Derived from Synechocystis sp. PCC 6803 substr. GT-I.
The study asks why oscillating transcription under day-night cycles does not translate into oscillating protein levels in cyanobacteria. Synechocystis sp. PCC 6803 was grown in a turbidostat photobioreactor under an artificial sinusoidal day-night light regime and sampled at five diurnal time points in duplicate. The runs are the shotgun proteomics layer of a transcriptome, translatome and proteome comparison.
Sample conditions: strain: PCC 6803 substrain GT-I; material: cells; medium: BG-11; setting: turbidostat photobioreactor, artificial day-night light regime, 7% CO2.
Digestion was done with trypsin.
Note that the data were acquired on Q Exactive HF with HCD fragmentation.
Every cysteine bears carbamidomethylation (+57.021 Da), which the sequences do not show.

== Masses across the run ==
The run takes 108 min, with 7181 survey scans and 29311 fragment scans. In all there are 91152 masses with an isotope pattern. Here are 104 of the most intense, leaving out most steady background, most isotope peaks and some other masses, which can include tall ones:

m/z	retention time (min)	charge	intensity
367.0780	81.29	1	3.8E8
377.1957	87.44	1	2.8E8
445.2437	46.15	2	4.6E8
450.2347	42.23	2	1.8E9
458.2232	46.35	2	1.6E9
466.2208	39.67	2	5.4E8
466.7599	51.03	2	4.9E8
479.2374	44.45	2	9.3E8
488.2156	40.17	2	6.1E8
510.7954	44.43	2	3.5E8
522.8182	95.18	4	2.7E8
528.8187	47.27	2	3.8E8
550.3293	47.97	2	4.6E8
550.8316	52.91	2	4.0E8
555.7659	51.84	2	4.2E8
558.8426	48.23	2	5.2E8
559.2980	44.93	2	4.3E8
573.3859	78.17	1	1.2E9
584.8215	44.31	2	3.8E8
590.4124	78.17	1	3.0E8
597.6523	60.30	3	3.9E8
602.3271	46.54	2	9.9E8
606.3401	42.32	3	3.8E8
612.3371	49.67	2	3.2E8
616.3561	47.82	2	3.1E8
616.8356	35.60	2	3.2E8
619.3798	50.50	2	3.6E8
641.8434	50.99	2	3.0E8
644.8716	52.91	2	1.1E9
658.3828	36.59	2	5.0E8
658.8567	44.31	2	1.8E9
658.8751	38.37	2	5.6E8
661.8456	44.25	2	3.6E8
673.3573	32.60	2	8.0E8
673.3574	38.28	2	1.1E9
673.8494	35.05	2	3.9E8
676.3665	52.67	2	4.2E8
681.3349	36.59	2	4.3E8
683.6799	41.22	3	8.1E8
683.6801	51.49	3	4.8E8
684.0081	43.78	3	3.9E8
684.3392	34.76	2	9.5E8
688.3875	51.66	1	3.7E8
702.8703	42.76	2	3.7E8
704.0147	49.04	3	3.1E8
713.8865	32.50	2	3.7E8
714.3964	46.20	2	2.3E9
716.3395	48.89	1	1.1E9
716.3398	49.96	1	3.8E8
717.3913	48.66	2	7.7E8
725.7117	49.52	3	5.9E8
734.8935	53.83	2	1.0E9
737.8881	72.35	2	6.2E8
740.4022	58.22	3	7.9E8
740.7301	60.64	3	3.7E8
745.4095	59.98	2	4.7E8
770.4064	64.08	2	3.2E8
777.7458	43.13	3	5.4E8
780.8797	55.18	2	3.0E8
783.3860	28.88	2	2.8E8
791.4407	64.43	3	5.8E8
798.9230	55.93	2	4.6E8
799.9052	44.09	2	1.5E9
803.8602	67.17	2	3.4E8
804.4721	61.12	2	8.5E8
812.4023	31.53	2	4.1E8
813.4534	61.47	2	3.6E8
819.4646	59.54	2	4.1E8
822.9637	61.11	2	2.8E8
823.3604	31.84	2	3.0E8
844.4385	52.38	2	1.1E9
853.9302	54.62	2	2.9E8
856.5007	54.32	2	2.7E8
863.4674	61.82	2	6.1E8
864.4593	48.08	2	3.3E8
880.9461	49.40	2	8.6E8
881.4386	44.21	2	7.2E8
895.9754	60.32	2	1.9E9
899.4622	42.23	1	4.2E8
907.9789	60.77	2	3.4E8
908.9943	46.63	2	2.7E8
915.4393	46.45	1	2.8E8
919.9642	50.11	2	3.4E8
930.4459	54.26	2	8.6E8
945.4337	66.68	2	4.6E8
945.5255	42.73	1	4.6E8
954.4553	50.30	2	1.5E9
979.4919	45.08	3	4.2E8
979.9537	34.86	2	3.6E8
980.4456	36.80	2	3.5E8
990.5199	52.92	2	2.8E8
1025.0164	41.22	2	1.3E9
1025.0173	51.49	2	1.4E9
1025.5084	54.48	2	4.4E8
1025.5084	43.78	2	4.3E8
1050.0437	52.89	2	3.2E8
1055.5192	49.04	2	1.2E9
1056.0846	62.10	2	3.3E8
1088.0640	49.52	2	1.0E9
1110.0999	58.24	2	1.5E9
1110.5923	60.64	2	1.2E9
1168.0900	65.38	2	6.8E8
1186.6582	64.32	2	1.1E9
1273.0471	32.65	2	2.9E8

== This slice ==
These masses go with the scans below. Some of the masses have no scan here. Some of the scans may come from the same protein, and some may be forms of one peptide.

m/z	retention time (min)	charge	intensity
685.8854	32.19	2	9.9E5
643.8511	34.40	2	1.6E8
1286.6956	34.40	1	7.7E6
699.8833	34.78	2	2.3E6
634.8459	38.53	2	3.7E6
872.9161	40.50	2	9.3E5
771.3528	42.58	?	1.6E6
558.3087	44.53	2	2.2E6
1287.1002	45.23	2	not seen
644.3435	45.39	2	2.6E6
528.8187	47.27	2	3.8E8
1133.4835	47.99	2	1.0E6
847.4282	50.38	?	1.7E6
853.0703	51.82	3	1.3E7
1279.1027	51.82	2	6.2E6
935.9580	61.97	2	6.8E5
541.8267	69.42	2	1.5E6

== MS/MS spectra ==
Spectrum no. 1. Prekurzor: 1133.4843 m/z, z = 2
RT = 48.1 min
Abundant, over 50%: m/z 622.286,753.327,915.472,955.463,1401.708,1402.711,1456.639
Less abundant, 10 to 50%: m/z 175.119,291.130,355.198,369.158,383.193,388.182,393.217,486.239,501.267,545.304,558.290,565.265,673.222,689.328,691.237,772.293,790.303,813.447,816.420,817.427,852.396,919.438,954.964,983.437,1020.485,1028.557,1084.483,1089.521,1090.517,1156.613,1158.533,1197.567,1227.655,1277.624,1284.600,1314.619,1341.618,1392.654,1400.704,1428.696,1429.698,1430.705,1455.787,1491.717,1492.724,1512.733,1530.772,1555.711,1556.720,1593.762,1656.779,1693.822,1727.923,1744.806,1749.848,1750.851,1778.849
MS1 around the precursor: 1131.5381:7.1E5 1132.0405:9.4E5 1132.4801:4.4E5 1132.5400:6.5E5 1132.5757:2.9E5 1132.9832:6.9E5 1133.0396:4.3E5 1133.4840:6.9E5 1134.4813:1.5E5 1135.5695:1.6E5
Matched peaks:
y3: 393.22
y5: 565.27
y6: 622.29
y7: 753.33
y8: 852.40
y9: 983.44
y10: 1084.48
y11: 1197.57
y12: 1284.60
y13: 1341.62
y14: 1456.64
y15: 1555.71
y5-CH4SO: 501.27
y6-CH4SO: 558.29
y7-CH4SO: 689.33
y9-CH4SO: 919.44
y10-CH4SO: 1020.49
y13-CH4SO: 1277.62
y14-CH4SO: 1392.65
y15-CH4SO: 1491.72
b7-H2O: 691.24
b8-H2O: 790.30
y15-CH4SO M+1: 1492.72
y15 M+1: 1556.72
Hits:
1. GTDCSSTVDGSLTMVMGGDM[+15.9949]VK with an M+2 precursor - near certain

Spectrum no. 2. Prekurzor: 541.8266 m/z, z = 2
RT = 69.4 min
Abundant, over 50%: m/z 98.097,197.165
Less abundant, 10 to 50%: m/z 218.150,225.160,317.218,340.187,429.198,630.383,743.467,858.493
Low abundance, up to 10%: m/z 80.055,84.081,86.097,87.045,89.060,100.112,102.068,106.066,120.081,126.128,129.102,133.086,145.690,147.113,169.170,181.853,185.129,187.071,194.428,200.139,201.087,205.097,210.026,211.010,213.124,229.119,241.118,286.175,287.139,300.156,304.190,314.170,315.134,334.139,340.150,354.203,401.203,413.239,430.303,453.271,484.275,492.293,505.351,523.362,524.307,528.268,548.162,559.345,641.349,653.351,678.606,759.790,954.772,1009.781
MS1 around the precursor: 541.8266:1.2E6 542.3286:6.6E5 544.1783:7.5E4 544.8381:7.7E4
Matched peaks:
y1: 147.11
y2: 218.15
y3: 317.22
y4: 430.30
y5: 559.35
y6: 630.38
y7: 743.47
y8: 858.49
b2: 225.16
b3: 340.19
b4: 453.27
b5: 524.31
b6: 653.35
y1-H2O: 129.10
y2-H2O: 200.14
a1: 98.10
a2: 197.17
internal LA: 185.13
internal AE: 201.09
internal DL: 229.12
internal DLA: 300.16
internal LAE: 314.17
internal AEIV: 413.24
internal DLAE: 429.20
Imm-K-NH3: 84.08
Imm-L/I: 86.10
Hits:
1. [+26.0157]-VVDLAEIVAK - likely

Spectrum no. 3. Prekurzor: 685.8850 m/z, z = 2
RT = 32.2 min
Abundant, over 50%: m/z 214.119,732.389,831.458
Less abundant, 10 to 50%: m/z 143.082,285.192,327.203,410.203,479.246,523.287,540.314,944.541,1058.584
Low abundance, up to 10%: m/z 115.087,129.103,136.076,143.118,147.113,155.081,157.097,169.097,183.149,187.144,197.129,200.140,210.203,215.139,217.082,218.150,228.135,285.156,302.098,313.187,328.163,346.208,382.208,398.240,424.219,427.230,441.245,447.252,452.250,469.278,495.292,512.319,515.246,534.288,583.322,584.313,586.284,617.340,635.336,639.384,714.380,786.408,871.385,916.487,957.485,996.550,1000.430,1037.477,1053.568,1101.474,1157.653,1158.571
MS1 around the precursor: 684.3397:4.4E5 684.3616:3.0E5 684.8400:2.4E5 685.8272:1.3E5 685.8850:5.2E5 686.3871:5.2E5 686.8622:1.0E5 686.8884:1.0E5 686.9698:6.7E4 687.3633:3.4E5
Matched peaks:
y1: 147.11
y2: 218.15
y4: 346.21
y5: 447.25
y6: 534.29
y7: 635.34
y8: 732.39
y9: 831.46
y10: 944.54
y11: 1058.58
y12: 1157.65
b2: 143.08
b3: 214.12
b4: 313.19
b5: 427.23
b6: 540.31
b7: 639.38
y1-H2O: 129.10
y2-H2O: 200.14
y8-H2O: 714.38
b5-NH3: 410.20
b6-NH3: 523.29
a2: 115.09
a4: 285.19
a6: 512.32
internal VP: 197.13
internal NI: 228.14
internal AVN: 285.16
internal VNI: 327.20
internal AVNI: 398.24
internal PTSTGA: 515.25
Hits:
1. AAAVNIVPTSTGAAK - near certain

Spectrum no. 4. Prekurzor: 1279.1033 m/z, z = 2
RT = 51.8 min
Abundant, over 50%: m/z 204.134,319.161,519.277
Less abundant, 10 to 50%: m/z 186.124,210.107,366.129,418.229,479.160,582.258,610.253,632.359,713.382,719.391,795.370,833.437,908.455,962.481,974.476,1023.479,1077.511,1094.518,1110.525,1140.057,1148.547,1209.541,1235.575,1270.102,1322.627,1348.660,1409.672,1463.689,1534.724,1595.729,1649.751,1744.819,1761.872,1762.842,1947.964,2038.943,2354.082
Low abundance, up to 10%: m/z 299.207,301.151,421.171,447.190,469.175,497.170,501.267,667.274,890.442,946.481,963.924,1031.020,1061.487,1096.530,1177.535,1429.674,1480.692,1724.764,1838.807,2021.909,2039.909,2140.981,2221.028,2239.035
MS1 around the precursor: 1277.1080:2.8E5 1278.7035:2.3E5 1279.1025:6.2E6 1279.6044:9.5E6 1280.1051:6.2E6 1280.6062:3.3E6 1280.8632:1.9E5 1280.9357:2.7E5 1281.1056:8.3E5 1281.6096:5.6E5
Matched peaks:
y2: 204.13
y3: 319.16
y4: 418.23
y5: 519.28
y6: 632.36
y7: 719.39
y8: 833.44
y9: 962.48
y10: 1077.51
y11: 1148.55
y12: 1235.58
y13: 1348.66
y14: 1463.69
y15: 1534.72
y16: 1649.75
y17: 1762.84
y19: 1947.96
y19++: 974.48
y20++: 1031.02
y21++: 1096.53
y22++: 1140.06
b3: 366.13
b4: 497.17
b5: 610.25
b6: 667.27
b7: 795.37
b8: 908.46
b9: 1023.48
b10: 1094.52
b11: 1209.54
b12: 1322.63
b13: 1409.67
b14: 1480.69
b15: 1595.73
b16: 1724.76
b17: 1838.81
b19: 2038.94
b21: 2239.04
b22: 2354.08
b22++: 1177.54
y2-H2O: 186.12
y3-H2O: 301.15
y5-H2O: 501.27
y17-H2O: 1744.82
b4-H2O: 479.16
b8-H2O: 890.44
b19-NH3: 2021.91
b20-H2O++: 1061.49
b21-H2O: 2221.03
a4: 469.18
a5: 582.26
precursor-H2O++: 1270.10
internal LGK: 299.21
internal DSML: 447.19
Hits:
1. YDSMLGKLDADISADENSITVN[+0.9840]GK - near certain

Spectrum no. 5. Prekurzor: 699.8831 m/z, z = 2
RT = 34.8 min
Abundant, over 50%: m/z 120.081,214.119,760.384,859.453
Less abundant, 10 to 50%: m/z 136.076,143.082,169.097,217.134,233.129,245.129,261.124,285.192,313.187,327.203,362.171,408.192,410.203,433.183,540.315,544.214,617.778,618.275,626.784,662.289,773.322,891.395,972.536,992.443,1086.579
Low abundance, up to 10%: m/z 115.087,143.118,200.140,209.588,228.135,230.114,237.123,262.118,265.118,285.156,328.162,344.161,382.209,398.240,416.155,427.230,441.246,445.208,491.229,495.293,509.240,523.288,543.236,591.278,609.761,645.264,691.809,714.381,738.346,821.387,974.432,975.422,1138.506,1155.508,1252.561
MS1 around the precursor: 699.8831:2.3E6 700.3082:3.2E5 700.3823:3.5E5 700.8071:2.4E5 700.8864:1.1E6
Matched peaks:
y8: 760.38
y9: 859.45
y10: 972.54
y11: 1086.58
b2: 143.08
b3: 214.12
b4: 313.19
b5: 427.23
b6: 540.32
y2-H2O: 200.14
b5-NH3: 410.20
b6-NH3: 523.29
a2: 115.09
a4: 285.19
internal TGA: 230.11
internal AVN: 285.16
internal VNI: 327.20
internal AVNI: 398.24
Hits:
1. AAAVNIVPTS[+27.9949]TGAAK - long shot
2. AAAVNIVPT[+27.9949]STGAAK - long shot
3. AAAVNIVPTST[+27.9949]GAAK - long shot
Too few site-determining ions to place the modification firmly.

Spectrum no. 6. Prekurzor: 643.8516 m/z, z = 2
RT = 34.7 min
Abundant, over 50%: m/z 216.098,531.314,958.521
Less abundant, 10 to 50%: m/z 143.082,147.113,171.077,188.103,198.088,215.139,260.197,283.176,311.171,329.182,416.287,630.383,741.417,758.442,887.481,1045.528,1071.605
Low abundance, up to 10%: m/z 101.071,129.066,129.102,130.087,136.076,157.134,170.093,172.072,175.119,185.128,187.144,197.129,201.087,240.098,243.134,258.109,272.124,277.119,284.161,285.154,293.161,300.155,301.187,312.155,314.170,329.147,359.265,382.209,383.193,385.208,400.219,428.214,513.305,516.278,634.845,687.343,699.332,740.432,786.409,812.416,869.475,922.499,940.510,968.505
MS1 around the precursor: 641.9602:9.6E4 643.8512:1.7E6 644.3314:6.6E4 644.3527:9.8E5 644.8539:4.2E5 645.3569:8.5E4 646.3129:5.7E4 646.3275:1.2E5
Matched peaks:
y1: 147.11
y2: 260.20
y3: 359.27
y4: 416.29
y5: 531.31
y6: 630.38
y7: 758.44
y8: 887.48
y9: 958.52
y10: 1071.61
b2: 216.10
b3: 329.18
b4: 400.22
y1-H2O: 129.10
y1-NH3: 130.09
y7-NH3: 741.42
y8-H2O: 869.48
y9-H2O: 940.51
b2-H2O: 198.09
b3-H2O: 311.17
b3-NH3: 312.16
b4-H2O: 382.21
b4-NH3: 383.19
a2: 188.10
a3: 301.19
precursor-H2O++: 634.85
internal IA-CO: 157.13
internal IA: 185.13
internal TI-CO: 187.14
internal TI-H2O: 197.13
internal AE: 201.09
internal TI: 215.14
internal EQ-H2O: 240.10
internal EQ: 258.11
internal VN[+0.9840]G: 272.12
internal IAE: 314.17
internal AEQ: 329.15
internal N[+0.9840]GVL: 385.21
internal AEQV: 428.21
Imm-Q: 101.07
Hits:
1. NTIAEQVN[+0.9840]GVLK - near certain

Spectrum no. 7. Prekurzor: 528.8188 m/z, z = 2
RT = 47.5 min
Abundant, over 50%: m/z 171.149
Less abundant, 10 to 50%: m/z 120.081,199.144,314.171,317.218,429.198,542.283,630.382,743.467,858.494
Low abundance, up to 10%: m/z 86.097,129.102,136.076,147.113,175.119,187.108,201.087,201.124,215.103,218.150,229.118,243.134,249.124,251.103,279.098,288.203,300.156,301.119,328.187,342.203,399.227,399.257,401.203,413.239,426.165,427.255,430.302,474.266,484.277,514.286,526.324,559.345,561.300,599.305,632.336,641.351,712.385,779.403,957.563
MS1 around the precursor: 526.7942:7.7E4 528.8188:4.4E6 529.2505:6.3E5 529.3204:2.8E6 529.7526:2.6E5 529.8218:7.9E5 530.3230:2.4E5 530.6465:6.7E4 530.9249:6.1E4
Matched peaks:
y1: 147.11
y2: 218.15
y3: 317.22
y4: 430.30
y5: 559.35
y6: 630.38
y7: 743.47
y8: 858.49
y9: 957.56
b2: 199.14
b3: 314.17
b4: 427.26
y1-H2O: 129.10
y2-NH3: 201.12
a2: 171.15
a4: 399.26
internal VD-CO: 187.11
internal AE: 201.09
internal VD: 215.10
internal DL: 229.12
internal EI: 243.13
internal DLA: 300.16
internal VDL: 328.19
internal EIV: 342.20
internal VDLA: 399.23
internal AEIV: 413.24
internal DLAE: 429.20
Imm-L/I: 86.10
Hits:
1. VVDLAEIVAK - near certain

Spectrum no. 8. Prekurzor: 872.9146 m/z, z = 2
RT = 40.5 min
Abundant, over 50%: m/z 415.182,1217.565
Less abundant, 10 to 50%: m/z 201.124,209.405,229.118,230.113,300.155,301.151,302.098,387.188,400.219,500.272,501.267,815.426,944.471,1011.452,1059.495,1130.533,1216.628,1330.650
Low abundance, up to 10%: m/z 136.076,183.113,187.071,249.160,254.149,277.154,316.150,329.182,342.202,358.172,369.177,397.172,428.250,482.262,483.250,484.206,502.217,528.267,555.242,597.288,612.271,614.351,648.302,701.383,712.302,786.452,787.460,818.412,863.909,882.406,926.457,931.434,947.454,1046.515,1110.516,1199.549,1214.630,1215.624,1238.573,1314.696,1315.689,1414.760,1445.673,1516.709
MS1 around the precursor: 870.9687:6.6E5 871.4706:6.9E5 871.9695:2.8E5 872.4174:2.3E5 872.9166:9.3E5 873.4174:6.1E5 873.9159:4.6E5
Matched peaks:
y3: 301.15
y4: 400.22
y5: 501.27
y6: 614.35
y7: 701.38
y8: 815.43
y9: 944.47
y10: 1059.50
y11: 1130.53
y12: 1217.57
y13: 1330.65
y14: 1445.67
y15: 1516.71
b2: 229.12
b3: 300.16
b4: 415.18
b5: 528.27
y9-H2O: 926.46
y12-H2O: 1199.55
b4-H2O: 397.17
b6-H2O: 597.29
a2: 201.12
a4: 387.19
a5: 500.27
precursor-H2O++: 863.91
internal DA: 187.07
internal DAD: 302.10
internal DIS: 316.15
Hits:
1. LDADISADENSITVN[-17.0265]GK - likely

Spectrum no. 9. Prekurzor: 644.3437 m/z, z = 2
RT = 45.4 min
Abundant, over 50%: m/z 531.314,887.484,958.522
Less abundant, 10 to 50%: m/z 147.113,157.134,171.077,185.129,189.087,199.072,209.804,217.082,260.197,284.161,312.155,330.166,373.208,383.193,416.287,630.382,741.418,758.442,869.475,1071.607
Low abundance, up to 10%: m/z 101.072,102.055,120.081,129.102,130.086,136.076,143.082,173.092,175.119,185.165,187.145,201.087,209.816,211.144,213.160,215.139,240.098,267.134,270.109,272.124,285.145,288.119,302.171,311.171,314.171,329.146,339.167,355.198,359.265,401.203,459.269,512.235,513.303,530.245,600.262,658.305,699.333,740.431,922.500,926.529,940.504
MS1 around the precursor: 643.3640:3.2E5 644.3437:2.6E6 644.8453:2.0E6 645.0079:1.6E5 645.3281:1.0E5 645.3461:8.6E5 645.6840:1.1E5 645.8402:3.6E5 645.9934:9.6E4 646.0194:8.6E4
Against scan 6, the neutral mass is about 0.98 Da heavier. Recurring here: scan 6's y3, y4, y5, y6, y7, y8, y9 and y10. Shifted by that mass: scan 6's b2 to 217.08, b3 to 330.17, b4 to 401.20.
Matched peaks:
y1: 147.11
y2: 260.20
y3: 359.27
y4: 416.29
y5: 531.31
y6: 630.38
y7: 758.44
y8: 887.48
y9: 958.52
y10: 1071.61
b2: 217.08
b3: 330.17
b4: 401.20
b5: 530.25
b6: 658.31
y1-H2O: 129.10
y1-NH3: 130.09
y7-NH3: 741.42
y8-H2O: 869.48
y9-H2O: 940.50
b2-H2O: 199.07
b3-H2O: 312.16
b4-H2O: 383.19
b5-H2O: 512.24
a2: 189.09
a3: 302.17
a4: 373.21
internal IA-CO: 157.13
internal AE-CO: 173.09
internal IA: 185.13
internal VL-CO: 185.17
internal TI-CO: 187.15
internal AE: 201.09
internal VL: 213.16
internal TI: 215.14
internal VN[+0.9840]G: 272.12
internal IAE: 314.17
internal AEQ: 329.15
Imm-Q: 101.07
Imm-E: 102.06
Hits:
1. N[+0.9840]TIAEQVN[+0.9840]GVLK - near certain

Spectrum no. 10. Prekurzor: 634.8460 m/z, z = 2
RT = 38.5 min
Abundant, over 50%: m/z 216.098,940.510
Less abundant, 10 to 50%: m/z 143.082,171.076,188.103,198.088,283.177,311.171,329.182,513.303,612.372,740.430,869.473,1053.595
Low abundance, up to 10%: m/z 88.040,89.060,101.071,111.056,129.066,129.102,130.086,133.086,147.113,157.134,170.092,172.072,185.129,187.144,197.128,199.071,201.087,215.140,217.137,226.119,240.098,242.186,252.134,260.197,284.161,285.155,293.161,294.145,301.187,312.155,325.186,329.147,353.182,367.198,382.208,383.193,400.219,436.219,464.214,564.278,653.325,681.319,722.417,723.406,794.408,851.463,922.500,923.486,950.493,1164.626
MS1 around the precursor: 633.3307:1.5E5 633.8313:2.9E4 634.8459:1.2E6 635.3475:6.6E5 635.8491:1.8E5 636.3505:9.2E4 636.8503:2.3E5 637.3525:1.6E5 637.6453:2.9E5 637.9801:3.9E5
Relative to scan 6, the neutral mass is about 18.01 Da lighter. The peaks in common include that scan's b2, b3, b4, y1 and y2. Shifted by that mass: that scan's y5 to 513.30, y6 to 612.37, y7 to 740.43, y8 to 869.47, y9 to 940.51.
Matched peaks:
y1: 147.11
y2: 260.20
y5: 513.30
y6: 612.37
y7: 740.43
y8: 869.47
y9: 940.51
y10: 1053.60
b2: 216.10
b3: 329.18
b4: 400.22
y1-H2O: 129.10
y1-NH3: 130.09
y2-H2O: 242.19
y7-NH3: 723.41
y8-H2O: 851.46
y9-H2O: 922.50
y9-NH3: 923.49
b2-H2O: 198.09
b2-NH3: 199.07
b3-H2O: 311.17
b3-NH3: 312.16
b4-H2O: 382.21
b4-NH3: 383.19
a2: 188.10
a3: 301.19
internal IA-CO: 157.13
internal IA: 185.13
internal TI-CO: 187.14
internal TI-H2O: 197.13
internal AE: 201.09
internal TI: 215.14
internal AEQ: 329.15
internal VN[-17.0265]GV: 353.18
internal N[-17.0265]GVL: 367.20
Imm-Q: 101.07
Hits:
1. NTIAEQVN[-17.0265]GVLK - likely

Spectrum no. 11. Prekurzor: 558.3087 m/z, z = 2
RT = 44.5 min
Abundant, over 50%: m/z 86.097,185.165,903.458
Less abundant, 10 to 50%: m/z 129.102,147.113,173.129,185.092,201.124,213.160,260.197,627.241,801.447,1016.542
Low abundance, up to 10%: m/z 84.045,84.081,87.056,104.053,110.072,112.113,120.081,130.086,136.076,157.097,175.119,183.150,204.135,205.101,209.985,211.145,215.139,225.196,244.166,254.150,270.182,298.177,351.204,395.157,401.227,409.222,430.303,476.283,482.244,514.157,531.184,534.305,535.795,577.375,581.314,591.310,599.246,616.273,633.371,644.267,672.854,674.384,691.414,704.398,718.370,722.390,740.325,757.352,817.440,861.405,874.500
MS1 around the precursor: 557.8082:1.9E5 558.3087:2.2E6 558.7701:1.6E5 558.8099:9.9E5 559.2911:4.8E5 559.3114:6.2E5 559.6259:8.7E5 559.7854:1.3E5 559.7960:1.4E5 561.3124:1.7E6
Matched peaks:
y1: 147.11
y2: 260.20
y4: 430.30
y5: 577.38
y6: 691.41
y8: 903.46
y9: 1016.54
b2: 213.16
y1-H2O: 129.10
y1-NH3: 130.09
y6-NH3: 674.38
a2: 185.17
Imm-K-NH3: 84.08
Imm-L/I: 86.10
Imm-N: 87.06
Imm-F: 120.08
Hits:
1. VIN[-17.0265]DNFGIIK - likely
2. VINDN[-17.0265]FGIIK - long shot
Too few site-determining ions to place the modification firmly.

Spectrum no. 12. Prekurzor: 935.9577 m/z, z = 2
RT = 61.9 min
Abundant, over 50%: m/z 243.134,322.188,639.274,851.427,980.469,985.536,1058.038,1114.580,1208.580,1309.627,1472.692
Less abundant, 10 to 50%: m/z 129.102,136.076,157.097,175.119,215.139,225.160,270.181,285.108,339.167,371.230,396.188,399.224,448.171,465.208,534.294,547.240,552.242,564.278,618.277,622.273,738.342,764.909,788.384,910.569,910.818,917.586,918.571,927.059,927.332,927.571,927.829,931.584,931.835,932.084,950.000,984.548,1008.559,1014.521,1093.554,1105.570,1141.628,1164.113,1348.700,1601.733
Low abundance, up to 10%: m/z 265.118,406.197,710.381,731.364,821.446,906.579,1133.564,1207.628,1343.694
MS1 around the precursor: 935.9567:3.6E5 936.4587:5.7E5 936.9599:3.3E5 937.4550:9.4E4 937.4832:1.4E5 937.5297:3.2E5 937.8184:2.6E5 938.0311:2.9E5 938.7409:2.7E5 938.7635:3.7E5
Matched peaks:
y1: 175.12
y2: 322.19
y4: 552.24
y5: 639.27
y6: 738.34
y7: 851.43
y8: 980.47
y9: 1093.55
y10: 1208.58
y11: 1309.63
y12: 1472.69
y13: 1601.73
b2: 157.10
b3: 270.18
b4: 399.22
b10: 1133.56
a2: 129.10
a4: 371.23
internal LE-CO: 215.14
internal LE: 243.13
internal YT: 265.12
internal LEY: 406.20
Imm-Y: 136.08
Hits:
1. GVLEYTDLELVSS[+27.9949]DFR - likely
2. GVLEYTDLELVS[+27.9949]SDFR - long shot
Too few site-determining ions to place the modification firmly.

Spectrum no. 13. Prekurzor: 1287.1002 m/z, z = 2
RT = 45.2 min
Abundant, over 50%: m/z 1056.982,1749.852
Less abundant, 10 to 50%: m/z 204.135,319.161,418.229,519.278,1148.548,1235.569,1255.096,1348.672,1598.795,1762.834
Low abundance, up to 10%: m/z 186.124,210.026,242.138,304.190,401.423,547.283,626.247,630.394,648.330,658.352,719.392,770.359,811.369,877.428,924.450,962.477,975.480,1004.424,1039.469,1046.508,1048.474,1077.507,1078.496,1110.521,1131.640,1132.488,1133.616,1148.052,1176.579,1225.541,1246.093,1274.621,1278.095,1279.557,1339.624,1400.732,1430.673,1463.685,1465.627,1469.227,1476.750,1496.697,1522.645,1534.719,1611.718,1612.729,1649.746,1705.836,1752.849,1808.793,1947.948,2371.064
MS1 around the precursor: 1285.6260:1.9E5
Against scan 4, the neutral mass is about 15.99 Da heavier. Recurring here: that scan's y11, y12, y13, y14, y15, y16, y17 and y19. Shifted by that mass: that scan's b5 to 626.25, b7 to 811.37, b8 to 924.45, b9 to 1039.47, b10 to 1110.52.
Matched peaks:
y2: 204.14
y3: 319.16
y4: 418.23
y5: 519.28
y7: 719.39
y9: 962.48
y10: 1077.51
y11: 1148.55
y12: 1235.57
y13: 1348.67
y14: 1463.69
y15: 1534.72
y16: 1649.75
y17: 1762.83
y19: 1947.95
y22++: 1148.05
b5: 626.25
b7: 811.37
b8: 924.45
b9: 1039.47
b10: 1110.52
b11: 1225.54
b14: 1496.70
b15: 1611.72
b20++: 1078.50
y2-H2O: 186.12
b9-CH4SO: 975.48
b12-CH4SO: 1274.62
precursor-CH4SO++: 1255.10
precursor-H2O++: 1278.10
b15 M+1: 1612.73
Hits:
1. YDSM[+15.9949]LGKLDADISADENSITVN[+0.9840]GK - near certain

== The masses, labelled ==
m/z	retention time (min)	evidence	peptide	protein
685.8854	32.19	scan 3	AAAVNIVPTSTGAAK	gap2
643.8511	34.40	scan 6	NTIAEQVN[+0.9840]GVLK	gap2
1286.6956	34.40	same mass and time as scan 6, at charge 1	NTIAEQVN[+0.9840]GVLK	gap2
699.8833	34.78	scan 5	AAAVNIVPTS[+27.9949]TGAAK (only a guess)	gap2, if the peptide is right
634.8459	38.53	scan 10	NTIAEQVN[-17.0265]GVLK (uncertain)	gap2, if the peptide is right
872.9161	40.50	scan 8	LDADISADENSITVN[-17.0265]GK (uncertain)	gap2, if the peptide is right
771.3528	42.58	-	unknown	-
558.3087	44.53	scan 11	VIN[-17.0265]DNFGIIK (uncertain)	gap2, if the peptide is right
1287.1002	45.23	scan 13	YDSM[+15.9949]LGKLDADISADENSITVN[+0.9840]GK	gap2
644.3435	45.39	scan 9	N[+0.9840]TIAEQVN[+0.9840]GVLK	gap2
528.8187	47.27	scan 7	VVDLAEIVAK	gap2
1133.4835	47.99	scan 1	GTDCSSTVDGSLTMVMGGDM[+15.9949]VK with an M+2 precursor	gap2
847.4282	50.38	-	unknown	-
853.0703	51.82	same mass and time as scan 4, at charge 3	YDSMLGKLDADISADENSITVN[+0.9840]GK	gap2
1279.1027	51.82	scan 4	YDSMLGKLDADISADENSITVN[+0.9840]GK	gap2
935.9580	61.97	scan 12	GVLEYTDLELVSS[+27.9949]DFR (uncertain)	gap2, if the peptide is right
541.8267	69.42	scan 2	[+26.0157]-VVDLAEIVAK (uncertain)	gap2, if the peptide is right

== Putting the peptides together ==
- Scans 1, 3, 4, 6, 7, 9 and 13: 5 peptides of Glyceraldehyde-3-phosphate dehydrogenase 2 (gap2, P80505). These scans cover residues 48-71, 202-216, 253-264, 289-310 and 325-334 of its 337 residues. Scans 2, 5, 8, 10, 11 and 12 may belong here too.